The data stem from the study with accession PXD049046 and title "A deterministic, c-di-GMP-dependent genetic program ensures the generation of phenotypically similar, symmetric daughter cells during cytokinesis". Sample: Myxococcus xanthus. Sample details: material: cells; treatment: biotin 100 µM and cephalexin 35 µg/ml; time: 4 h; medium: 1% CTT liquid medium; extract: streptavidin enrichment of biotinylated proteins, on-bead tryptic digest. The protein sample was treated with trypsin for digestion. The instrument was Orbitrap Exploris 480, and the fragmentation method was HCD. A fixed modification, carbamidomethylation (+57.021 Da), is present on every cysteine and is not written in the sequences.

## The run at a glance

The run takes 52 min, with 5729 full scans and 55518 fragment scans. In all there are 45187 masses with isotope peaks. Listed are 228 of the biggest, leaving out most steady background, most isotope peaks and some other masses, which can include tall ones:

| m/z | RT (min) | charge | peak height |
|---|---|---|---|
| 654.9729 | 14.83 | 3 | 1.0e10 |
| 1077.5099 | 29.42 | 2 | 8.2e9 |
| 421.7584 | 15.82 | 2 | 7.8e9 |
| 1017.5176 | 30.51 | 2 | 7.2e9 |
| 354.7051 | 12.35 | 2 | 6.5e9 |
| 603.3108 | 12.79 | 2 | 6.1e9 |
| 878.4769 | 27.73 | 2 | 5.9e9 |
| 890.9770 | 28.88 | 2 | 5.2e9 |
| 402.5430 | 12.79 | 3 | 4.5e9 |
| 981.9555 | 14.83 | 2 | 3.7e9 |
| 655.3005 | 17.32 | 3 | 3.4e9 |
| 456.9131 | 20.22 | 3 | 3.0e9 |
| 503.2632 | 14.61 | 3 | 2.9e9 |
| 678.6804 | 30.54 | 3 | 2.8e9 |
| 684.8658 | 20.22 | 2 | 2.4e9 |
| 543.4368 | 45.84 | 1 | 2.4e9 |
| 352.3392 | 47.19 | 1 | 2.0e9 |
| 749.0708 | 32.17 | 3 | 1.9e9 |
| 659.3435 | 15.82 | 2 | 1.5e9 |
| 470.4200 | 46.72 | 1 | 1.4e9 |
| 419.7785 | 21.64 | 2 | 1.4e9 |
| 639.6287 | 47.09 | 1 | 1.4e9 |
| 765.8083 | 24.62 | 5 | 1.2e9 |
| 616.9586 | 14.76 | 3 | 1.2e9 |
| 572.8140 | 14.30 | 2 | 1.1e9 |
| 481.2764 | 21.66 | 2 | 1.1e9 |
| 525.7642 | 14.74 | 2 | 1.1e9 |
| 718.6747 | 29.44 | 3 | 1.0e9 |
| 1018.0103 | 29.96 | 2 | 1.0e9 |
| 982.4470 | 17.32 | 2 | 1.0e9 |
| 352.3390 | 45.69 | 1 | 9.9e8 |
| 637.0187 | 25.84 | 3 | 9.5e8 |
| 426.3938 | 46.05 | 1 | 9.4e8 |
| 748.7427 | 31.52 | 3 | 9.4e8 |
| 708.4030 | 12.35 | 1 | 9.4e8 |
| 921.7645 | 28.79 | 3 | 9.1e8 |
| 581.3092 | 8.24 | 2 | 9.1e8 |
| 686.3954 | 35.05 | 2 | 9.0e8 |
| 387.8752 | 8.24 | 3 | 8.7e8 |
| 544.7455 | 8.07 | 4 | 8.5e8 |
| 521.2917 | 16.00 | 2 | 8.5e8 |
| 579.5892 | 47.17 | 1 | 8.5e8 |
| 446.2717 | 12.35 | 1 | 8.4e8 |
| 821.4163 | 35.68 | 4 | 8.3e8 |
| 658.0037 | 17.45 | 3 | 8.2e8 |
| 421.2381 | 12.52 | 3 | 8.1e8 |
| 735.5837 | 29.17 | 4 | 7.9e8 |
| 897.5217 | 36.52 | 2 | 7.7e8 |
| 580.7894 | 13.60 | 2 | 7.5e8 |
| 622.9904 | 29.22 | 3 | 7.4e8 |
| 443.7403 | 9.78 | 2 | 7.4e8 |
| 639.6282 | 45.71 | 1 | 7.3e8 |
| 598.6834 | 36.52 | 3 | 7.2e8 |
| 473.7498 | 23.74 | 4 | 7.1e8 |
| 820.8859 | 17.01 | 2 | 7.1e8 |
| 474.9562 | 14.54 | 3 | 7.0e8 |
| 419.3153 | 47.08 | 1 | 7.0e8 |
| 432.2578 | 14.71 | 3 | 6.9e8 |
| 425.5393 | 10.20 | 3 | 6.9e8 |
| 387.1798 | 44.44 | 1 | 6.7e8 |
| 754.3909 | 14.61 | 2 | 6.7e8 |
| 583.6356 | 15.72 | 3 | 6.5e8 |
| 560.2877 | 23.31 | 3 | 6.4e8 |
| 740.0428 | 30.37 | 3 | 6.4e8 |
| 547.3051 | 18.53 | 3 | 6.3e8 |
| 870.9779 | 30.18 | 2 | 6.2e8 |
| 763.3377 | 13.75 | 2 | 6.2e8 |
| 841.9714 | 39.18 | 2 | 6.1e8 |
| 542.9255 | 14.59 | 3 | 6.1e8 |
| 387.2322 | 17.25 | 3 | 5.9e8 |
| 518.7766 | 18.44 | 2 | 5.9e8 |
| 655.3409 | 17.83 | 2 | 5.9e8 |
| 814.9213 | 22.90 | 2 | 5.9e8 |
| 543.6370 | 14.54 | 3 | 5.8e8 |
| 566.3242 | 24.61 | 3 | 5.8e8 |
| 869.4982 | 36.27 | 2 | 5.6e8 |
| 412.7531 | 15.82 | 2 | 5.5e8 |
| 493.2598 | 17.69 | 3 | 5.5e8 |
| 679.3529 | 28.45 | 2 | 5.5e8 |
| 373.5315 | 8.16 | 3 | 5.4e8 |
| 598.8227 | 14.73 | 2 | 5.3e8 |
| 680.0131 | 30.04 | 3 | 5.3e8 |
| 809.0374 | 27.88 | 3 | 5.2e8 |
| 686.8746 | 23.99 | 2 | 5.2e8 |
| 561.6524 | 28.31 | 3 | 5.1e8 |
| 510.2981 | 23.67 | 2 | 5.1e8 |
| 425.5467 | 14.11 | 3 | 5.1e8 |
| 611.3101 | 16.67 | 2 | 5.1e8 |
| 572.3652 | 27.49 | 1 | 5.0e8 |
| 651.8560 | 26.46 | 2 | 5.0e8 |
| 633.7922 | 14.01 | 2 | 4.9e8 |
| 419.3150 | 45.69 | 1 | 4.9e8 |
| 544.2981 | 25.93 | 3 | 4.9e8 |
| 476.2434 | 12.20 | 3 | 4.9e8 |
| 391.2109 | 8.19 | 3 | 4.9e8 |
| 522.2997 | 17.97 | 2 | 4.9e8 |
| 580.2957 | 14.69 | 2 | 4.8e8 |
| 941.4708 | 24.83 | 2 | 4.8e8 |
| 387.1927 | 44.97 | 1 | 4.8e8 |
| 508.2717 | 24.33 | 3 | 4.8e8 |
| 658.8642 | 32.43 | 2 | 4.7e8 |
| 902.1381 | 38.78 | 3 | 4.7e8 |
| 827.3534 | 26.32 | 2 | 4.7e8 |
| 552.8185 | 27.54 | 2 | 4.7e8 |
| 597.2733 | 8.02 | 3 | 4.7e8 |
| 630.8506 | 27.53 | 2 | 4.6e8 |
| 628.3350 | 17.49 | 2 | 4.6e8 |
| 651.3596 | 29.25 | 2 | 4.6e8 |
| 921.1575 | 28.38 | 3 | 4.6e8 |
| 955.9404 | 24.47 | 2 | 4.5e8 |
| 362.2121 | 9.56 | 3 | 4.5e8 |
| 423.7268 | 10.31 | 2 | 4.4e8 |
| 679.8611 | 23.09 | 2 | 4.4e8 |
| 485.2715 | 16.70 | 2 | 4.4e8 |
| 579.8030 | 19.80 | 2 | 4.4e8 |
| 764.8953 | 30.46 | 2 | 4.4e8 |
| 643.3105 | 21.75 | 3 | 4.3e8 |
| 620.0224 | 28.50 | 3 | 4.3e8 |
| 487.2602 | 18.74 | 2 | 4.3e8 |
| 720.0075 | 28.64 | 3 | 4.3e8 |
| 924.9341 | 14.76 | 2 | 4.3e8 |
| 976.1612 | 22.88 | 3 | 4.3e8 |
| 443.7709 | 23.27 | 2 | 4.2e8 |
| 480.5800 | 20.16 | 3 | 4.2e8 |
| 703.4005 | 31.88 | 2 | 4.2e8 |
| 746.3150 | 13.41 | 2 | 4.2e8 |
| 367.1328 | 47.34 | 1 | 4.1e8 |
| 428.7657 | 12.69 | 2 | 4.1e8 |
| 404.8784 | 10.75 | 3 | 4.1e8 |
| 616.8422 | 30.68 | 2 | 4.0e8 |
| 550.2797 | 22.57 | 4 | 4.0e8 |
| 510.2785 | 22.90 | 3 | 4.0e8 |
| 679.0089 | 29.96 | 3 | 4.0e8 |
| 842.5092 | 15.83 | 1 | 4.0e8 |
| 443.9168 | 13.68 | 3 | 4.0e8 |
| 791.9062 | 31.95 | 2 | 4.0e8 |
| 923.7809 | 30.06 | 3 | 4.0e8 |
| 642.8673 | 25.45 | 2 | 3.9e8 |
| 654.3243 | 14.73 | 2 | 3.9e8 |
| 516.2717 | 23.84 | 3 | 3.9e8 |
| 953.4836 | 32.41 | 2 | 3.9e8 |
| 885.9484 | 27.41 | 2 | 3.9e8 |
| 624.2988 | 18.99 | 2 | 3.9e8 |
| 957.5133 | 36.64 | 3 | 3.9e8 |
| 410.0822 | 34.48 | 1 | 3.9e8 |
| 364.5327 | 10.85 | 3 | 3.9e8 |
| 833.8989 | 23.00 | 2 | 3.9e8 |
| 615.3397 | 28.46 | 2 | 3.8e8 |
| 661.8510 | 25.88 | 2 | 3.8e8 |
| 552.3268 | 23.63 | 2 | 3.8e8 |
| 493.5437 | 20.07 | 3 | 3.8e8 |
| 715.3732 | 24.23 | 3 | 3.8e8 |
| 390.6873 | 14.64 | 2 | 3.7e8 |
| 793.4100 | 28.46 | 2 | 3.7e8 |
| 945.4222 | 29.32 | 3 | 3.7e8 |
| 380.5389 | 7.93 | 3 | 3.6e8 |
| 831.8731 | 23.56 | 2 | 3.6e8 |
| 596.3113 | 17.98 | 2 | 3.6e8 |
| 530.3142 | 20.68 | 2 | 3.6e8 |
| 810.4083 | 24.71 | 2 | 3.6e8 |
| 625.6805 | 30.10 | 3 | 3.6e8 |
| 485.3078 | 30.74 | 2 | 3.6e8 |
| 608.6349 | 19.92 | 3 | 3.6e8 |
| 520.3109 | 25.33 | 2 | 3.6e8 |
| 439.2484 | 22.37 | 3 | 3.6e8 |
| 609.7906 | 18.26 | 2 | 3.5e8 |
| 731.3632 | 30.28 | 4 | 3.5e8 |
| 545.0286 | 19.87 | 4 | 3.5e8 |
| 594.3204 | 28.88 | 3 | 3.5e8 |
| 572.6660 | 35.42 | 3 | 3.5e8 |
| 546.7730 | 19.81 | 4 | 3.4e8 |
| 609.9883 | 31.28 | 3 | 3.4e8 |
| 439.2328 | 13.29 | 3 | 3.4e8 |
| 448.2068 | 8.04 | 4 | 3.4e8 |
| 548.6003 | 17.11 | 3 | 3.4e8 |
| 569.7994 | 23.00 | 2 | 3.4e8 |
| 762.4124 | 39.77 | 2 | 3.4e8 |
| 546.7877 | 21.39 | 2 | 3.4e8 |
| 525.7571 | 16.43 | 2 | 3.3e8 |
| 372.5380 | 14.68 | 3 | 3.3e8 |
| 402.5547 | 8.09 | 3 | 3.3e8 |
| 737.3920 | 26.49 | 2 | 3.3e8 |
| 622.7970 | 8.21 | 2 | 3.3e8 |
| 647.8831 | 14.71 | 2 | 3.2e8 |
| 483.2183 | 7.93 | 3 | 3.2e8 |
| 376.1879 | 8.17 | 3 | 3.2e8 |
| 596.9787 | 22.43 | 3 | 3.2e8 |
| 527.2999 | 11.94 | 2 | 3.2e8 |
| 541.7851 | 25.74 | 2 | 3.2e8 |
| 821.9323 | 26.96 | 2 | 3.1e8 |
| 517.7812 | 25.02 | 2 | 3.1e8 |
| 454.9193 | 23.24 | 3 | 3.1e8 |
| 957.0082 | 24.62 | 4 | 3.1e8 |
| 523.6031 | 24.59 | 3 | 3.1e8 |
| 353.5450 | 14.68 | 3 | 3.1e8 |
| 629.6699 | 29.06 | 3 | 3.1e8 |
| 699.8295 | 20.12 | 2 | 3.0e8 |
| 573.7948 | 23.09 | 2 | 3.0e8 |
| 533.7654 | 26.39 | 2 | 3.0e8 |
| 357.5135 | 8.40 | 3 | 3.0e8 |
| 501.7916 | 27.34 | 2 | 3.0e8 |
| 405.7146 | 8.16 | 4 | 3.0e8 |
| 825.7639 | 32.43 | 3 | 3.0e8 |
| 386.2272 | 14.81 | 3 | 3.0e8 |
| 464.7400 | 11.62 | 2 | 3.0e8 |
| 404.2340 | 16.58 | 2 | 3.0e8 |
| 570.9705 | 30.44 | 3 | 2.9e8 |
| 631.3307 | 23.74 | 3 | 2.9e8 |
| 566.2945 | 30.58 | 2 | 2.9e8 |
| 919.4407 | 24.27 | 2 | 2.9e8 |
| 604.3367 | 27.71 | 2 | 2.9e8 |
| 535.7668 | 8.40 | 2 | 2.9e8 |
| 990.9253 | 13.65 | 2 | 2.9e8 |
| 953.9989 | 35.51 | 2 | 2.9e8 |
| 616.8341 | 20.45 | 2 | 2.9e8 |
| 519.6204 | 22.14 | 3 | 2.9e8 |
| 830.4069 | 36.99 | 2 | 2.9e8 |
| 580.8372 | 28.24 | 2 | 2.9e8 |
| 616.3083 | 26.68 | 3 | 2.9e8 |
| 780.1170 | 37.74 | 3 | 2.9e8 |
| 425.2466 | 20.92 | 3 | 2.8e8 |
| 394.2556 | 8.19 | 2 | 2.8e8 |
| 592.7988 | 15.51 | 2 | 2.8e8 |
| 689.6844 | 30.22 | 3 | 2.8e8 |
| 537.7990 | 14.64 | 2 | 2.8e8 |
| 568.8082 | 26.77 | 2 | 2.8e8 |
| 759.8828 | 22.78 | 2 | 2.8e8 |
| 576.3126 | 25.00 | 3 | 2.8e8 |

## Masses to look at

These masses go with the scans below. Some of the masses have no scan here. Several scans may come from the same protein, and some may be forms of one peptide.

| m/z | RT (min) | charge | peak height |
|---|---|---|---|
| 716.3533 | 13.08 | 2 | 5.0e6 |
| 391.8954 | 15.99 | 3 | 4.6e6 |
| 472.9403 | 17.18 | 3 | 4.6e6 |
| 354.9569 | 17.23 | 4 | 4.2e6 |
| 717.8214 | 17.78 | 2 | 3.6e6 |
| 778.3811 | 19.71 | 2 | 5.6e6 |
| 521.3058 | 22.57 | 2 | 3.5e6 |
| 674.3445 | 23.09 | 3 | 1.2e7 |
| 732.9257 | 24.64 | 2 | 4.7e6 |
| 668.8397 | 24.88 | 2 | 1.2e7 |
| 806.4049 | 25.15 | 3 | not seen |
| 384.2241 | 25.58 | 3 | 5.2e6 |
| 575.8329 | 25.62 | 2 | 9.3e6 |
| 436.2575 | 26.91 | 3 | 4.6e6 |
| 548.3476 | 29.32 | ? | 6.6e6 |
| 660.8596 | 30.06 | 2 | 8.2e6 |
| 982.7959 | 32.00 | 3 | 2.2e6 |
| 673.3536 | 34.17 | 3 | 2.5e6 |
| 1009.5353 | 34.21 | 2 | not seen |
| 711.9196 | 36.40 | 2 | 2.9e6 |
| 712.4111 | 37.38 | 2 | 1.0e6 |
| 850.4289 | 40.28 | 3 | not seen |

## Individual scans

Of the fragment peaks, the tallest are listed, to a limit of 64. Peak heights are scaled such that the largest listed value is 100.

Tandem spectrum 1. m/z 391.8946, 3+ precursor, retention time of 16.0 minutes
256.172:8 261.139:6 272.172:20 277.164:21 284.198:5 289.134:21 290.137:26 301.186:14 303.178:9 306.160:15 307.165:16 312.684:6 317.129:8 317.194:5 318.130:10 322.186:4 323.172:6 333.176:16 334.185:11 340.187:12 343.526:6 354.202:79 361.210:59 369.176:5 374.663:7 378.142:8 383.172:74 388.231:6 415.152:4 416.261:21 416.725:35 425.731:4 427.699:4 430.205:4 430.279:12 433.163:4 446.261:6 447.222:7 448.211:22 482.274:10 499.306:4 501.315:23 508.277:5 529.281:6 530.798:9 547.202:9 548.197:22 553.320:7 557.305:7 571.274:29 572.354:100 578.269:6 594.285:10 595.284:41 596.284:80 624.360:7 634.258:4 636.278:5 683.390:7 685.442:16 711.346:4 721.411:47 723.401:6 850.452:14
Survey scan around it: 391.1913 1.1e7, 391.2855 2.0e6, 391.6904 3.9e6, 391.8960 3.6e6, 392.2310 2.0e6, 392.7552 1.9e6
Peak annotations: 303.178 [y2]; 416.261 [y3]; 553.320 [y4]; 277.164 [y4 2+]; 624.360 [y5]; 312.684 [y5 2+]; 721.411 [y6]; 361.210 [y6 2+]; 850.452 [y7]; 425.731 [y7 2+]; 482.274 [y8 2+]; 530.798 [y9 2+]; 354.202 [y9 3+]; 416.725 [y7-H2O 2+]; 322.186 [int(AHI)]; 340.187 [int(PLE)]; 508.277 [int(PLEPA)]
Best hit: LPLEPAHIQR, 0.99
Protein: TIGR02270 family protein (MXAN_7137, Q1CWH3)

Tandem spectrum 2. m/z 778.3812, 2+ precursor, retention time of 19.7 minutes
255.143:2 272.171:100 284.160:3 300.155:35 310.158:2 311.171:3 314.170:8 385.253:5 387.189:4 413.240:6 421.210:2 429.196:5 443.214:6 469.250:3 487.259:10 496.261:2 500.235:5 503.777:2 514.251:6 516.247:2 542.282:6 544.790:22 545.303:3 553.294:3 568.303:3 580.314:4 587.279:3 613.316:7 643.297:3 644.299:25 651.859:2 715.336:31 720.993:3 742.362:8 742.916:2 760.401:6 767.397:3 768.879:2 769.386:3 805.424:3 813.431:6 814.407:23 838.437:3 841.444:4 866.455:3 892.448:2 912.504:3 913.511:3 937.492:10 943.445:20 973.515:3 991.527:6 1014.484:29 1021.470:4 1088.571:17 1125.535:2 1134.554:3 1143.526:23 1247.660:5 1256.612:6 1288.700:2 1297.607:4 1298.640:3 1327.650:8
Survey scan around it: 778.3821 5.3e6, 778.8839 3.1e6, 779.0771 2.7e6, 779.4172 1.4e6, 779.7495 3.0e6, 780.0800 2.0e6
Peak annotations: 272.171 [y2]; 587.279 [y5]; 644.299 [y6]; 715.336 [y7]; 814.407 [y8]; 943.445 [y9]; 1014.484 [y10]; 1143.526 [y11]; 1256.612 [y12]; 1327.650 [y13]; 300.155 [b3]; 413.240 [b4]; 542.282 [b5]; 613.316 [b6]; 742.362 [b7]; 255.143 [y2-NH3]; 314.170 [int(EAL)]; 429.196 [int(EAEV)]; 443.214 [int(EALE)]
Best hit: VEALEAEVAGAEDPR, 0.99
Protein: 1-acyl-sn-glycerol-3-phosphate acyltransferase (HNV28_33695, A0A7Y4IQ40)

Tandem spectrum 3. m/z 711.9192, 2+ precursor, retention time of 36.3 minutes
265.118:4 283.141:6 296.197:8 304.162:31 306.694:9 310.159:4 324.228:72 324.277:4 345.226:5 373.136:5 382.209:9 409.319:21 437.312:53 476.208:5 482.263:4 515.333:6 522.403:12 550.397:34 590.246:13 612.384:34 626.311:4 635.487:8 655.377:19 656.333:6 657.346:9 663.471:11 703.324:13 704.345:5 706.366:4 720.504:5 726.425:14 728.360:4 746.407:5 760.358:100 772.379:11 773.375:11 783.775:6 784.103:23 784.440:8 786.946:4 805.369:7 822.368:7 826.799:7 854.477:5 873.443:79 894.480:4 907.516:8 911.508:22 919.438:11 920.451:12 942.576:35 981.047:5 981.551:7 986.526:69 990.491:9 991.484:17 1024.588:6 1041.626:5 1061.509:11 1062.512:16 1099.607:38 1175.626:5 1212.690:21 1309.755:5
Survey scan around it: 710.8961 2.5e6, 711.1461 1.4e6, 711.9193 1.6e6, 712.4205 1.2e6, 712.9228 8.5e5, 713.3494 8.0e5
Peak annotations: 304.162 [y2]; 476.208 [y4]; 590.246 [y5]; 760.358 [y7]; 873.443 [y8]; 986.526 [y9]; 1099.607 [y10]; 1212.690 [y11]; 1309.755 [y12]; 655.377 [y12 2+]; 324.228 [b3]; 437.312 [b4]; 550.397 [b5]; 663.471 [b6]; 720.504 [b7]; 409.319 [a4]; 522.403 [a5]; 635.487 [a6]
Best hit: LPLLLLGLNGDER, 0.99
Protein: TIGR02270 family protein (MXAN_7137, Q1CWH3)
Probable second peptide in the scan: FGMMQQVMGTIGQNPGLLGR, 3+, precursor 712.36. Ions: 345.226 [y3]; 515.333 [y5]; 612.384 [y6]; 726.425 [y7]; 822.368 [b7]; 911.508 [y9]; 1024.588 [y10]

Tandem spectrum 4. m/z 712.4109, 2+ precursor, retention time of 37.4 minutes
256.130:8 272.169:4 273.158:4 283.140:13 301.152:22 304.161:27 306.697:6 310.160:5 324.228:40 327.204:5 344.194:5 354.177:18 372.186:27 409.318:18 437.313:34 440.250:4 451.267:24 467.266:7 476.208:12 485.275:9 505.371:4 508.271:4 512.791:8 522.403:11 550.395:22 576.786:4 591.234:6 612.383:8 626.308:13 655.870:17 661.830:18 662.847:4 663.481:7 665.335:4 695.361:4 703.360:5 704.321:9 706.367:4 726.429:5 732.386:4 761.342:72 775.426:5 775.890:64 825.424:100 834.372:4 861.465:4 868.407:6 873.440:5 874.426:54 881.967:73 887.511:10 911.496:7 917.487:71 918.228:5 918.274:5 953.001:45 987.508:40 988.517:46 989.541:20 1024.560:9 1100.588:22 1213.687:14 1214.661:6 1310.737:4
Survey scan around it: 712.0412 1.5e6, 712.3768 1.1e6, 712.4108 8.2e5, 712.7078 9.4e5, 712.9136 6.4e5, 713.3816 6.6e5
Compared with scan 3, this peptide measures about 0.98 Da heavier. Recurring here: scan 3's b3, b4, b5, b6, y2 and y4. Moved by the same mass: scan 3's y5 to 591.234, y7 to 761.342, y8 to 874.426, y9 to 987.508, y10 to 1100.588.
Peak annotations: 304.161 [y2]; 476.208 [y4]; 591.234 [y5]; 704.321 [y6]; 761.342 [y7]; 874.426 [y8]; 987.508 [y9]; 1100.588 [y10]; 1213.687 [y11]; 1310.737 [y12]; 655.870 [y12 2+]; 324.228 [b3]; 437.313 [b4]; 550.395 [b5]; 663.481 [b6]; 409.318 [a4]; 522.403 [a5]; 988.517 [y9 M+1]
Best hit: LPLLLLGLN[Deamidated]GDER, 0.99
Protein: TIGR02270 family protein (MXAN_7137, Q1CWH3)

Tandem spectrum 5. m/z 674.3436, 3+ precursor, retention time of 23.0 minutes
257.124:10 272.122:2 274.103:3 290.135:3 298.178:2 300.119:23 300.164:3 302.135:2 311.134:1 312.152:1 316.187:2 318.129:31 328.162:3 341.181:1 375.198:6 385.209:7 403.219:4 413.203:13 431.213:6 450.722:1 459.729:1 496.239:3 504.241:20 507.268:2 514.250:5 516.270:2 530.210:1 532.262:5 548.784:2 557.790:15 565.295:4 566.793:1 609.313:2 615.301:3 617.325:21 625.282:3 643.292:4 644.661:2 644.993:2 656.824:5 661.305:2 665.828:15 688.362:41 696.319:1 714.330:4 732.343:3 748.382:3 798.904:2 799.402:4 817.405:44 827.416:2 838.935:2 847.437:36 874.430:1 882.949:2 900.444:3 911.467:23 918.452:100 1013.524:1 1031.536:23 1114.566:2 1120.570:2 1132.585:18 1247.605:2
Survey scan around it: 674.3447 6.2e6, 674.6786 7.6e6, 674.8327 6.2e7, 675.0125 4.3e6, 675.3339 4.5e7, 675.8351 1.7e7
Peak annotations: 748.382 [y13 2+]; 798.904 [y14 2+]; 847.437 [y15 2+]; 882.949 [y16 2+]; 911.467 [y17 2+]; 257.124 [b3]; 328.162 [b4]; 714.330 [b8]; 838.935 [y15-NH3 2+]; 874.430 [y16-NH3 2+]; 311.134 [b4-NH3]; 696.319 [b8-H2O]; 300.164 [a4]; 799.402 [y14 2+ M+1]
Best hit: AQGAPTSTFNRPFAEALRS, 0.90
Protein: TIGR02270 family protein (MXAN_7137, Q1CWH3)
Probable second peptide in the scan: TDTLTEAIEEAR, 2+, precursor 674.83. Ions: 318.129 [b3]; 375.198 [y3]; 431.213 [b4]; 504.241 [y4]; 532.262 [b5]; 617.325 [y5]; 661.305 [b6]; 688.362 [y6]; 732.343 [b7]; 817.405 [y7]; 918.452 [y8]; 1031.536 [y9]; 1132.585 [y10]; 1247.605 [y11]

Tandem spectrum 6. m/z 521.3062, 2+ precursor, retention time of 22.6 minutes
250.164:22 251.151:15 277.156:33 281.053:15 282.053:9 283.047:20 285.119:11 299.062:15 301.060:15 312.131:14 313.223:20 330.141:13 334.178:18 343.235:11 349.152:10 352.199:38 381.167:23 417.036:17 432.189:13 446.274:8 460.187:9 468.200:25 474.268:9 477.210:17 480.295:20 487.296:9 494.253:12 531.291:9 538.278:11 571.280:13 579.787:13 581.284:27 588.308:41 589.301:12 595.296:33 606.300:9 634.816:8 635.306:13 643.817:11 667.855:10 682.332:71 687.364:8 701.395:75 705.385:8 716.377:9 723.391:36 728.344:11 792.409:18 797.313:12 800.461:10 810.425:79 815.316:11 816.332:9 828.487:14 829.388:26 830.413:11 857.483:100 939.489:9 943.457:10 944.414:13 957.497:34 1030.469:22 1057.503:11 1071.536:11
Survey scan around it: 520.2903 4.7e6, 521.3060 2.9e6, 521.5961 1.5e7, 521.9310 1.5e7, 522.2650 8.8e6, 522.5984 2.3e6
Peak annotations: 474.268 [y4]; 588.308 [y5]; 701.395 [y6]; 800.461 [y7]; 857.483 [y8]; 571.280 [y5-NH3]
Best hit: ALGVINLEGR, 0.99
Protein: Metallophosphoesterase (MXAN_2977, Q1D837)

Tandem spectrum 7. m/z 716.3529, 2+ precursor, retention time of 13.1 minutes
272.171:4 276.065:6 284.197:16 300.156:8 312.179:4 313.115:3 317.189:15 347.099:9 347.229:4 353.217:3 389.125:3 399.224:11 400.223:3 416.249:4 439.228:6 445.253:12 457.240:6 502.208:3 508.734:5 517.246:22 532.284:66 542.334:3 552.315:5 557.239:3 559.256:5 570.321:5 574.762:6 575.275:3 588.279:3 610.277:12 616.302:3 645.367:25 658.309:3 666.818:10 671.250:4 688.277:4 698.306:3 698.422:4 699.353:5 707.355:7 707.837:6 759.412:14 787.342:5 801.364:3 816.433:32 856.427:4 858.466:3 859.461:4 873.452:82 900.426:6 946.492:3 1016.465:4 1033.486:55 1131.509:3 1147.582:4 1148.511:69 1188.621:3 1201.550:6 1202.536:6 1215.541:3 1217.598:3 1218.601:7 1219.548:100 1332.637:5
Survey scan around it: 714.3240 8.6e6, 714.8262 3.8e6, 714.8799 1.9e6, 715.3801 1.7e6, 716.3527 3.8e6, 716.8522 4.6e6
Peak annotations: 445.253 [y4]; 532.284 [y5]; 645.367 [y6]; 759.412 [y7]; 816.433 [y8]; 873.452 [y9]; 1033.486 [y10]; 517.246 [y10 2+]; 1148.511 [y11]; 574.762 [y11 2+]; 1219.548 [y12]; 610.277 [y12 2+]; 1332.637 [y13]; 666.818 [y13 2+]; 284.197 [b3]; 399.224 [b4]; 559.256 [b5]; 787.342 [b8]; 900.426 [b9]; 856.427 [y9-NH3]; 1016.465 [y10-NH3]; 508.734 [y10-NH3 2+]; 1201.550 [y12-H2O]; 658.309 [y13-NH3 2+]; 707.355 [precursor-H2O 2+]; 707.837 [precursor-NH3 2+]; 276.065 [int(DC)]; 300.156 [int(LAD)]; 389.125 [int(CGGN)]; 400.223 [int(ISQA)]
Best hit: VLADCGGNISQAAR, 0.99
Protein: Two-component system response regulator (BHS09_31260, A0AAE6G506)

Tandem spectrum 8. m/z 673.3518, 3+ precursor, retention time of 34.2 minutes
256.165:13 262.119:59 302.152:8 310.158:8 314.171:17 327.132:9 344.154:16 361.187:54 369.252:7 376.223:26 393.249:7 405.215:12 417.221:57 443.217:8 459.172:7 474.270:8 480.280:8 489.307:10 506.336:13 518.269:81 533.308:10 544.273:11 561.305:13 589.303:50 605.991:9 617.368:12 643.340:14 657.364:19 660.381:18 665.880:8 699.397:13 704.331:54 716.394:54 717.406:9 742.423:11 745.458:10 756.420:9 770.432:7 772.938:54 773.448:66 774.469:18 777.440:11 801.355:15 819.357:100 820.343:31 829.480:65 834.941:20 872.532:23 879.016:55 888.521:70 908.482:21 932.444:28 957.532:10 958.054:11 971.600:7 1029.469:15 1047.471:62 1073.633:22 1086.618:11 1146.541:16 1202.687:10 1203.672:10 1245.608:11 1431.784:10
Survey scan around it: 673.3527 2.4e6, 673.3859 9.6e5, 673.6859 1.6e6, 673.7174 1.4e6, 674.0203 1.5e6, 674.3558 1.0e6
Peak annotations: 417.221 [y4]; 518.269 [y5]; 589.303 [y6]; 704.331 [y7]; 819.357 [y8]; 932.444 [y9]; 1047.471 [y10]; 1146.541 [y11]; 1245.608 [y12]; 376.223 [b3]; 489.307 [b4]; 617.368 [b5]; 773.448 [b7]; 872.532 [b8]; 971.600 [b9]; 1086.618 [b10]; 344.154 [y7-NH3 2+]; 801.355 [y8-H2O]; 1029.469 [y10-H2O]; 657.364 [b6-NH3]; 756.420 [b7-NH3]; 745.458 [a7]; 256.165 [int(GVV)]; 314.171 [int(VVD)]; 405.215 [int(YLQ)]; 443.217 [int(VDID)]; 459.172 [int(DIDD)]
Best hit: LVYLQGVVVDIDDATGQGR, 0.90
Protein: Metallophosphoesterase (MXAN_2977, Q1D837)
Probable second peptide in the scan: NFVLLTQEGKPGLDIFVK, 3+, precursor 673.38. Ions: 262.119 [b2]; 361.187 [b3]; 393.249 [y3]; 474.270 [b4]; 506.336 [y4]; 888.521 [y8]; 1073.633 [y10]; 1202.687 [y11]; 1431.784 [y13]

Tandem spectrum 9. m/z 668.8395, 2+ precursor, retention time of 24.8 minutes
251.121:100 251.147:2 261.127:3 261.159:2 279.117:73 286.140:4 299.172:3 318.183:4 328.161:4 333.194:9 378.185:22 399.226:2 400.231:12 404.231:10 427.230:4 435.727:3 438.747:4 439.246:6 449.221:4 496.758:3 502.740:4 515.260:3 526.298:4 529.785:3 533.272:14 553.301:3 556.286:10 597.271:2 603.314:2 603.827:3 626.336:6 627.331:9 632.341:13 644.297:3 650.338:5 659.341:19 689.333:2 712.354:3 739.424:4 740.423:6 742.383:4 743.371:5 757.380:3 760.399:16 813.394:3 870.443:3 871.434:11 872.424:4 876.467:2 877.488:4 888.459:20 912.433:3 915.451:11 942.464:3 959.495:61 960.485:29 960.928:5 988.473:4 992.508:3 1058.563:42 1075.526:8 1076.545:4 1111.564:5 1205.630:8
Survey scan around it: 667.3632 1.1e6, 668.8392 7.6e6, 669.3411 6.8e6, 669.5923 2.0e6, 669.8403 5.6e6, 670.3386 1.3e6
Peak annotations: 333.194 [y2]; 404.231 [y3]; 533.272 [y4]; 632.341 [y5]; 760.399 [y6]; 888.459 [y7]; 959.495 [y8]; 1058.563 [y9]; 529.785 [y9 2+]; 1205.630 [y10]; 603.314 [y10 2+]; 279.117 [b2]; 378.185 [b3]; 449.221 [b4]; 515.260 [y4-H2O]; 742.383 [y6-H2O]; 743.371 [y6-NH3]; 870.443 [y7-H2O]; 871.434 [y7-NH3]; 435.727 [y7-H2O 2+]; 942.464 [y8-NH3]; 251.121 [a2]; 299.172 [int(VAQ)]; 318.183 [int(FVA)]; 328.161 [int(AQQ)]; 427.230 [int(VAQQ)]
Best hit: MFVAQQVEAWK, 0.99
Protein: TIGR02270 family protein (MXAN_7137, Q1CWH3)

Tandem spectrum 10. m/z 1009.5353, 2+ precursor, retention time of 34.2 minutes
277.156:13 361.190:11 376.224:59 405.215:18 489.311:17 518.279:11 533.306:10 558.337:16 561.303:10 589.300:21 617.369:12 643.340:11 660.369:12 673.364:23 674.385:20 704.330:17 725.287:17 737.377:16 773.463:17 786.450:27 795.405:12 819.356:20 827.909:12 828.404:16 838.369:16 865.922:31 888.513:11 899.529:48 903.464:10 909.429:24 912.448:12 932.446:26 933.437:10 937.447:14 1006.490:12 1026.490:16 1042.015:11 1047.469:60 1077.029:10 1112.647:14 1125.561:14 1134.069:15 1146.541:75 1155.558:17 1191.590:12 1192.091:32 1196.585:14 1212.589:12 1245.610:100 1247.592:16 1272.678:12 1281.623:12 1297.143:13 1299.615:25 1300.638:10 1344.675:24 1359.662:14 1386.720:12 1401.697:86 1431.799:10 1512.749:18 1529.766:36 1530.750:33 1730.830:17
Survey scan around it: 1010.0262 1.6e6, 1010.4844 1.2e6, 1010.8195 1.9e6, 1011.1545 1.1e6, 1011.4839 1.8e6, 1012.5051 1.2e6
Same neutral mass as scan 8, in a different charge state and at about the same time. Shared peaks include that scan's b7, y6, y7, y8, y9, y10, y11 and y12.
Peak annotations: 589.300 [y6]; 704.330 [y7]; 819.356 [y8]; 932.446 [y9]; 1047.469 [y10]; 1146.541 [y11]; 1245.610 [y12]; 1344.675 [y13]; 1401.697 [y14]; 1529.766 [y15]; 903.464 [y17 2+]; 376.224 [b3]; 489.311 [b4]; 617.369 [b5]; 674.385 [b6]; 773.463 [b7]; 1512.749 [y15-NH3]; 277.156 [int(YL)]; 405.215 [int(YLQ)]
Best hit: LVYLQGVVVDIDDATGQGR, 0.99
Protein: Metallophosphoesterase (MXAN_2977, Q1D837)
Probable second peptide in the scan: LHAACALGDVFGSPSCNCNVLLDQALAR, 3+, precursor 1010.48. Ions: 558.337 [y5]; 673.364 [y6]; 737.377 [b7]; 786.450 [y7]; 899.529 [y8]; 909.429 [b9]; 1112.647 [y10]; 1155.558 [b11]; 1212.589 [b12]; 1272.678 [y11]; 1299.615 [b13]; 1386.720 [y12]; 1730.830 [y15]

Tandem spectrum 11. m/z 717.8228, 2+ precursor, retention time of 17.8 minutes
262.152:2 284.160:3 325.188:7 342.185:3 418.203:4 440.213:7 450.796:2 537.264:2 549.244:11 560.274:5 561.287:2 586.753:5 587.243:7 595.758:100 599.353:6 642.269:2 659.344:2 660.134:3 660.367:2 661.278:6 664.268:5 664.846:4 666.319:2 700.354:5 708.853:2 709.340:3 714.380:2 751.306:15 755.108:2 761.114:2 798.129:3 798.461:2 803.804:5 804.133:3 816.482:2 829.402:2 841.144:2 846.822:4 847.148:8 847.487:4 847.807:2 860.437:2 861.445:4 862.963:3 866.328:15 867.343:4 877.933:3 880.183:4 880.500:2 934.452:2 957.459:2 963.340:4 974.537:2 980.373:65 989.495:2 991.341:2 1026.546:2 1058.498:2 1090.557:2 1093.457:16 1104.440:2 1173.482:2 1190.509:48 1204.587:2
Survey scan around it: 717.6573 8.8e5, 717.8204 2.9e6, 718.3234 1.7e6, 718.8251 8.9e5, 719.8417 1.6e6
Peak annotations: 418.203 [y4]; 549.244 [y5]; 664.268 [y6]; 751.306 [y7]; 866.328 [y8]; 980.373 [y9]; 1093.457 [y10]; 1190.509 [y11]; 595.758 [y11 2+]; 661.278 [y12 2+]; 342.185 [b3]; 963.340 [y9-NH3]; 1173.482 [y11-NH3]; 586.753 [y11-H2O 2+]; 587.243 [y11-NH3 2+]; 325.188 [int(PIN)]; 440.213 [int(PIND)]; 642.269 [int(PINDSD)]
Best hit: LMPINDSDMGGER, 0.99
Protein: 1-acyl-sn-glycerol-3-phosphate acyltransferase (HNV28_33695, A0A7Y4IQ40)

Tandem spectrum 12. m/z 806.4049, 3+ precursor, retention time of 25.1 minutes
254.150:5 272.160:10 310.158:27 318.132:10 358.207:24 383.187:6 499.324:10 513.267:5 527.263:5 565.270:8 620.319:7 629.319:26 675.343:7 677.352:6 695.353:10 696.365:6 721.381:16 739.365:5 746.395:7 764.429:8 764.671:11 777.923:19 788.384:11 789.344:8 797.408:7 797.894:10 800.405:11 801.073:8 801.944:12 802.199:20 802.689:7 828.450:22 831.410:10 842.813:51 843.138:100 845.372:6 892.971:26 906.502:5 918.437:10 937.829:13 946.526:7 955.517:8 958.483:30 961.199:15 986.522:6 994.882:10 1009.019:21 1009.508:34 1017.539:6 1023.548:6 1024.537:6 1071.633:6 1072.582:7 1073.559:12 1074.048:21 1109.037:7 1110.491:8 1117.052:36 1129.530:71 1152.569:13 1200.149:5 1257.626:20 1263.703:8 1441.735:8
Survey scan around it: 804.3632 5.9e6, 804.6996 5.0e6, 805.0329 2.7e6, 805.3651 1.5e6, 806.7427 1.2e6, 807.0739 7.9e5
Peak annotations: 831.410 [y7]; 918.437 [y8]; 1129.530 [y10]; 565.270 [y10 2+]; 1257.626 [y11]; 629.319 [y11 2+]; 1441.735 [y13]; 721.381 [y13 2+]; 777.923 [y14 2+]; 828.450 [y15 2+]; 892.971 [y16 2+]; 958.483 [y17 2+]; 1009.019 [y18 2+]; 1117.052 [y20 2+]; 1152.569 [y21 2+]; 272.160 [b3]; 620.319 [y11-H2O 2+]; 677.352 [y12-NH3 2+]; 254.150 [b3-H2O]; 383.187 [b4-H2O]; 845.372 [b8-H2O]; 800.405 [precursor-H2O 3+]; 318.132 [int(SET)]
Best hit: LASETMETIAIKPNSPDIEAMR, 0.99
Protein: 1-acyl-sn-glycerol-3-phosphate acyltransferase (HNV28_33695, A0A7Y4IQ40)

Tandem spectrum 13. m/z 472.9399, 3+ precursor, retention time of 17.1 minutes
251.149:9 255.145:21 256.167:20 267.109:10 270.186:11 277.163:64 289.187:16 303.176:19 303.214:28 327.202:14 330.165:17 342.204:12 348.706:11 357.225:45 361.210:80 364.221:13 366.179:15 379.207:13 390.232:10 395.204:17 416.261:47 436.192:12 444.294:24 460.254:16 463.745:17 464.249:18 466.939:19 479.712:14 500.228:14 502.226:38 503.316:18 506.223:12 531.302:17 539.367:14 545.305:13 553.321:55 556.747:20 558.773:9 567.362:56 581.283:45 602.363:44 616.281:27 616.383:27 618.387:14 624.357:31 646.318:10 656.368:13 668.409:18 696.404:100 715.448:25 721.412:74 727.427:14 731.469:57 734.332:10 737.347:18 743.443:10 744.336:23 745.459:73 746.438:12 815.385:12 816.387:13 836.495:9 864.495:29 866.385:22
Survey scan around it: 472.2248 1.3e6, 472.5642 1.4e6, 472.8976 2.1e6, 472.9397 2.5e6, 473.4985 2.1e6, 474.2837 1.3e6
Relative to scan 1, this peptide measures about 243.14 Da heavier. The peaks in common include that scan's y2, y3, y4, y4 2+, y5, y6 and y6 2+.
Peak annotations: 303.176 [y2]; 416.261 [y3]; 553.321 [y4]; 277.163 [y4 2+]; 624.357 [y5]; 721.412 [y6]; 361.210 [y6 2+]; 357.225 [b3]; 567.362 [b5]; 696.404 [b6]; 348.706 [b6 2+]; 864.495 [b8]; 539.367 [a5]; 668.409 [a6]; 836.495 [a8]; 466.939 [precursor-H2O 3+]; 379.207 [int(HIQ)]
Best hit: SRLPLEPAHIQR, 0.99
Protein: TIGR02270 family protein (MXAN_7137, Q1CWH3)

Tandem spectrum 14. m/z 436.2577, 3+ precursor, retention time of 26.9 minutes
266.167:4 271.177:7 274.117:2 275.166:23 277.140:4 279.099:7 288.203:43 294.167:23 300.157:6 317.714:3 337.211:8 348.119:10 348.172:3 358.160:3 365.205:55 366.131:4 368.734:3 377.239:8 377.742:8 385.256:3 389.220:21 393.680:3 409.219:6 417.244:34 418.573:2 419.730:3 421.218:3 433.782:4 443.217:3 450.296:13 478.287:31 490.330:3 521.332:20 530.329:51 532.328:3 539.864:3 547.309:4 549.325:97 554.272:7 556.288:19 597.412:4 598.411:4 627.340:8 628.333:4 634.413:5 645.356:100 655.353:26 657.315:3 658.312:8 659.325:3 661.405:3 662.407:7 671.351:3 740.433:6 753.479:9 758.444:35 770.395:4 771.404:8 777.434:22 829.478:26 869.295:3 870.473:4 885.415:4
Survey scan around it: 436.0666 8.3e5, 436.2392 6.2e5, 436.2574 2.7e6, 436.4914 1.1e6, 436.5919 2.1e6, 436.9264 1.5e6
Peak annotations: 288.203 [y2]; 417.244 [y3]; 530.329 [y4]; 645.356 [y5]; 758.444 [y6]; 829.478 [y7]; 294.167 [b2]; 365.205 [b3]; 478.287 [b4]; 549.325 [b5]; 275.166 [b5 2+]; 662.407 [b6]; 777.434 [b7]; 389.220 [b7 2+]; 271.177 [y2-NH3]; 627.340 [y5-H2O]; 628.333 [y5-NH3]; 740.433 [y6-H2O]; 277.140 [b2-NH3]; 337.211 [a3]; 450.296 [a4]; 521.332 [a5]; 634.413 [a6]; 300.157 [int(ALD)]; 358.160 [int(DLE)]
Best hit: RHALALDLELR, 0.99
Protein: TIGR02270 family protein (MXAN_7137, Q1CWH3)

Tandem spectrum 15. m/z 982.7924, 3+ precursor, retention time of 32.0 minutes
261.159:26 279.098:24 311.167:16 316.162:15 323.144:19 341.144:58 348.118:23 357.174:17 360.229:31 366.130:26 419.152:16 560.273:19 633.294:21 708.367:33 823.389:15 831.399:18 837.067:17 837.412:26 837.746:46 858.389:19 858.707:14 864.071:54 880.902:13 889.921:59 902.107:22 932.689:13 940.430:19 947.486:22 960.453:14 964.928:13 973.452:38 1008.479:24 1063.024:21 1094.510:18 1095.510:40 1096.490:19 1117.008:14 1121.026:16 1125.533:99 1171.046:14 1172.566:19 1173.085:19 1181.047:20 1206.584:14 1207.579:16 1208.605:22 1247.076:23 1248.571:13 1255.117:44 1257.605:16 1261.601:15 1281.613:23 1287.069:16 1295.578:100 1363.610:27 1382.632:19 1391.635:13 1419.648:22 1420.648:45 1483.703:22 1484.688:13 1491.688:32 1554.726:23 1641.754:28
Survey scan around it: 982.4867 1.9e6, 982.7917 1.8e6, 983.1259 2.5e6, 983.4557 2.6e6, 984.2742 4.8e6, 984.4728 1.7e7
Peak annotations: 708.367 [y6]; 823.389 [y7]; 1008.479 [y9]; 1095.510 [y10]; 1208.605 [y11]; 940.430 [y16 2+]; 1125.533 [y19 2+]; 1247.076 [y21 2+]; 1295.578 [y22 2+]; 864.071 [y22 3+]; 357.174 [b3]; 858.389 [y15-NH3 2+]; 1117.008 [y19-NH3 2+]; 1181.047 [y20-NH3 2+]; 1287.069 [y22-NH3 2+]; 341.144 [int(PDQ)]
Best hit: ENIPDQPCLFLCNHLSNADGFTLDR, 0.90
Protein: 1-acyl-sn-glycerol-3-phosphate acyltransferase (HNV28_33695, A0A7Y4IQ40)

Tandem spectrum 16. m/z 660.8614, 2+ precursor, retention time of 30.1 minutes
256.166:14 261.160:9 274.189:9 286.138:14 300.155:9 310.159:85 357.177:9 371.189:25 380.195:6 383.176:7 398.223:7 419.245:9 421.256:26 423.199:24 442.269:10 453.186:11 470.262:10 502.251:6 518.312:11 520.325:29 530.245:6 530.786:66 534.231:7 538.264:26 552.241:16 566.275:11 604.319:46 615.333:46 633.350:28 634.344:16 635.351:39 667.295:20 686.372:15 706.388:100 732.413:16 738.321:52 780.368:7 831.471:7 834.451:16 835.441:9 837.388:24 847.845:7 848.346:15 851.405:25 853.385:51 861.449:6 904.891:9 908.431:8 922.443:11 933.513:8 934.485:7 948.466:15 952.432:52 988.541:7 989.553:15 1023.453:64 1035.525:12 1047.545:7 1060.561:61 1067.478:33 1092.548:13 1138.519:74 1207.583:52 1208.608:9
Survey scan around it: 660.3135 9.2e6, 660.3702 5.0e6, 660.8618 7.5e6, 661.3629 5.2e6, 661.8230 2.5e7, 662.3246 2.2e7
Peak annotations: 274.189 [y2]; 421.256 [y3]; 520.325 [y4]; 635.351 [y5]; 706.388 [y6]; 1060.561 [y7]; 530.786 [y7 2+]; 604.319 [y8 2+]; 261.160 [b2]; 615.333 [b3]; 686.372 [b4]; 286.138 [int(ADV)]
Best hit: LFK[Biotin]ADVFVR, 0.90
Protein: 1-acyl-sn-glycerol-3-phosphate acyltransferase (HNV28_33695, A0A7Y4IQ40)

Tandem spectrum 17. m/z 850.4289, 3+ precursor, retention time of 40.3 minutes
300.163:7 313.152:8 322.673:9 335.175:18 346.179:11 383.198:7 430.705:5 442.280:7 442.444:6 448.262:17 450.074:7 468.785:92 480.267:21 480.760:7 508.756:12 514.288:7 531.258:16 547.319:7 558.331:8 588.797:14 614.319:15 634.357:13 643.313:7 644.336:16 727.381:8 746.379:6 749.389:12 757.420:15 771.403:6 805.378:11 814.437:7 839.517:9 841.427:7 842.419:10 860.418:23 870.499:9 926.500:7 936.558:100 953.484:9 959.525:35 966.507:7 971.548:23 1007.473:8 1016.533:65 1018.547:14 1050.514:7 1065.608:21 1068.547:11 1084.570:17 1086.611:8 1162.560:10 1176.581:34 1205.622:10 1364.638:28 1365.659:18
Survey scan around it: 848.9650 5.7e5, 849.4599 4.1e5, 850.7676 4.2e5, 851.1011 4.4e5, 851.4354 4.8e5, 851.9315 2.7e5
Peak annotations: 335.175 [y3]; 448.262 [y4]; 547.319 [y5]; 634.357 [y6]; 749.389 [y7]; 959.525 [y9]; 480.267 [y9 2+]; 1016.533 [y10]; 1176.581 [y11]; 588.797 [y11 2+]; 1364.638 [y13]; 757.420 [b8]; 870.499 [b9]; 971.548 [b10]; 313.152 [int(PGGT)]; 531.258 [int(PGGTAF)]
Best hit: ILPGGTAFITDVGMCGPLDSVIGMK, 0.99
Protein: Metallophosphoesterase (MXAN_2977, Q1D837)
Probable second peptide in the scan: GAAPSGTTAVLSALESAEPPALAALQR, 3+, precursor 850.46. Ions: 926.500 [b11]; 936.558 [y9]; 1065.608 [y10]; 1084.570 [b13]

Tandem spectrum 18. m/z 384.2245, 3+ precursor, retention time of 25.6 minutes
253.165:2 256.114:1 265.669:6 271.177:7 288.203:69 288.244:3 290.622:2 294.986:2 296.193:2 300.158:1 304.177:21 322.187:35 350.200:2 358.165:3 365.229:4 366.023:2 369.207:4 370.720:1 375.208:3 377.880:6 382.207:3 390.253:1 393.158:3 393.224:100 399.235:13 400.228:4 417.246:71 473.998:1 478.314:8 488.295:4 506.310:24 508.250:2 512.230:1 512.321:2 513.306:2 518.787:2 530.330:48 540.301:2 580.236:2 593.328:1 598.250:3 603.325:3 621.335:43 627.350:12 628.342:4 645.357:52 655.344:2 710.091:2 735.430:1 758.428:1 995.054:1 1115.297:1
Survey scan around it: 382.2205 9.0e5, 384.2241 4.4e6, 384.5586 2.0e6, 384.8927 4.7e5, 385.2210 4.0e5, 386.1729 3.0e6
Compared with scan 14, the neutral mass is about 156.10 Da lighter. Shared peaks include that scan's y2, y3, y4 and y5. Shifted by that mass: scan 14's b4 to 322.187 (b3 here), b5 to 393.224 (b4 here), b6 to 506.310 (b5 here), b7 to 621.335 (b6 here).
Peak annotations: 288.203 [y2]; 417.246 [y3]; 530.330 [y4]; 265.669 [y4 2+]; 645.357 [y5]; 322.187 [b3]; 393.224 [b4]; 506.310 [b5]; 621.335 [b6]; 271.177 [y2-NH3]; 399.235 [y3-H2O]; 512.321 [y4-H2O]; 513.306 [y4-NH3]; 627.350 [y5-H2O]; 370.720 [y6-H2O 2+]; 304.177 [b3-H2O]; 488.295 [b5-H2O]; 603.325 [b6-H2O]; 365.229 [a4]; 478.314 [a5]; 300.158 [int(ALD)]
Best hit: HALALDLELR, 0.99
Protein: TIGR02270 family protein (MXAN_7137, Q1CWH3)

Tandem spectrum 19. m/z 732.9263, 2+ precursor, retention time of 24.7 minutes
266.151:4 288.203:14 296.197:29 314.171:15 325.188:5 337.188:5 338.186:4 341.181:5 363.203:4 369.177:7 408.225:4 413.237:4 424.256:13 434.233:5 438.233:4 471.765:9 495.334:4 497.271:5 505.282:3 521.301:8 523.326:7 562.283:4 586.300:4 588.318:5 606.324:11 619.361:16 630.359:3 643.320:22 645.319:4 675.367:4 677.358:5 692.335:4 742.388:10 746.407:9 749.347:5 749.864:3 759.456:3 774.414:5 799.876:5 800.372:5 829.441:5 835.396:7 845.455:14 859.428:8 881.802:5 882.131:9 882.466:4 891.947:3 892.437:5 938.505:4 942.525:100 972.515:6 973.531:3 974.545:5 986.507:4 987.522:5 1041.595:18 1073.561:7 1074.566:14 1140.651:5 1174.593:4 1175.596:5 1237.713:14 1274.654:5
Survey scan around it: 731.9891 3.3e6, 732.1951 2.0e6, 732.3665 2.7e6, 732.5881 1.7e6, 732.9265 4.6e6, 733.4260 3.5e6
Peak annotations: 562.283 [y5]; 675.367 [y6]; 746.407 [y7]; 942.525 [y9]; 471.765 [y9 2+]; 1041.595 [y10]; 521.301 [y10 2+]; 1140.651 [y11]; 1237.713 [y12]; 619.361 [y12 2+]; 325.188 [b4]; 424.256 [b5]; 523.326 [b6]; 296.197 [int(VPV)]
Best hit: AGVPVVPVALQGTEK, 0.99
Protein: 1-acyl-sn-glycerol-3-phosphate acyltransferase (HNV28_33695, A0A7Y4IQ40)

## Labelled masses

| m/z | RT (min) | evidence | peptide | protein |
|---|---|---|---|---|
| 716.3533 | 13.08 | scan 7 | VLADCGGNISQAAR | Two-component system response regulator (A0AAE6G506) |
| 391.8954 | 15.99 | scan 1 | LPLEPAHIQR | TIGR02270 family protein (Q1CWH3) |
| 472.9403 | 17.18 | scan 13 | SRLPLEPAHIQR | TIGR02270 family protein (Q1CWH3) |
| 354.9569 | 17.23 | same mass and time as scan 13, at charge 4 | SRLPLEPAHIQR | TIGR02270 family protein (Q1CWH3) |
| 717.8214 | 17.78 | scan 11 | LMPINDSDMGGER | 1-acyl-sn-glycerol-3-phosphate acyltransferase (A0A7Y4IQ40) |
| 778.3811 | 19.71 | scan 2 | VEALEAEVAGAEDPR | 1-acyl-sn-glycerol-3-phosphate acyltransferase (A0A7Y4IQ40) |
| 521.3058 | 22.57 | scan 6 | ALGVINLEGR | Metallophosphoesterase (Q1D837) |
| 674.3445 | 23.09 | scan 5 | AQGAPTSTFNRPFAEALRS | TIGR02270 family protein (Q1CWH3) |
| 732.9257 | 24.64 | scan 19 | AGVPVVPVALQGTEK | 1-acyl-sn-glycerol-3-phosphate acyltransferase (A0A7Y4IQ40) |
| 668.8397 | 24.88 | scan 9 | MFVAQQVEAWK | TIGR02270 family protein (Q1CWH3) |
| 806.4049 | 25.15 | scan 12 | LASETMETIAIKPNSPDIEAMR | 1-acyl-sn-glycerol-3-phosphate acyltransferase (A0A7Y4IQ40) |
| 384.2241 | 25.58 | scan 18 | HALALDLELR | TIGR02270 family protein (Q1CWH3) |
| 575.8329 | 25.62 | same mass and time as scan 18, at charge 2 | HALALDLELR | TIGR02270 family protein (Q1CWH3) |
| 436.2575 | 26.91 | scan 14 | RHALALDLELR | TIGR02270 family protein (Q1CWH3) |
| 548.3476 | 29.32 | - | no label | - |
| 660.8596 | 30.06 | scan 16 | LFK[Biotin]ADVFVR | 1-acyl-sn-glycerol-3-phosphate acyltransferase (A0A7Y4IQ40) |
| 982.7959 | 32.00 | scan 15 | ENIPDQPCLFLCNHLSNADGFTLDR | 1-acyl-sn-glycerol-3-phosphate acyltransferase (A0A7Y4IQ40) |
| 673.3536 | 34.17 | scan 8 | LVYLQGVVVDIDDATGQGR | Metallophosphoesterase (Q1D837) |
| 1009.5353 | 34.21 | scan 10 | LVYLQGVVVDIDDATGQGR | Metallophosphoesterase (Q1D837) |
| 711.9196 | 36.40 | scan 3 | LPLLLLGLNGDER | TIGR02270 family protein (Q1CWH3) |
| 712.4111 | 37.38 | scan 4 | LPLLLLGLN[Deamidated]GDER | TIGR02270 family protein (Q1CWH3) |
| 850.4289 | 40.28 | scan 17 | ILPGGTAFITDVGMCGPLDSVIGMK | Metallophosphoesterase (Q1D837) |

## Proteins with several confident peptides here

- Scans 1, 3, 4, 5, 9, 13, 14 and 18: 7 peptides of TIGR02270 family protein (MXAN_7137, Q1CWH3). These scans cover residues 185-196, 238-250, 393-403, 414-424 and 426-444 of its 444 residues.
- Scans 2, 11, 12, 15, 16 and 19: 6 peptides of 1-acyl-sn-glycerol-3-phosphate acyltransferase (HNV28_33695, A0A7Y4IQ40). These scans cover residues 41-65, 88-109, 149-185 and 192-206 of its 250 residues.
- Scans 6, 8, 10 and 17: 3 peptides of Metallophosphoesterase (MXAN_2977, Q1D837). These scans cover residues 111-120, 187-211 and 232-250 of its 262 residues.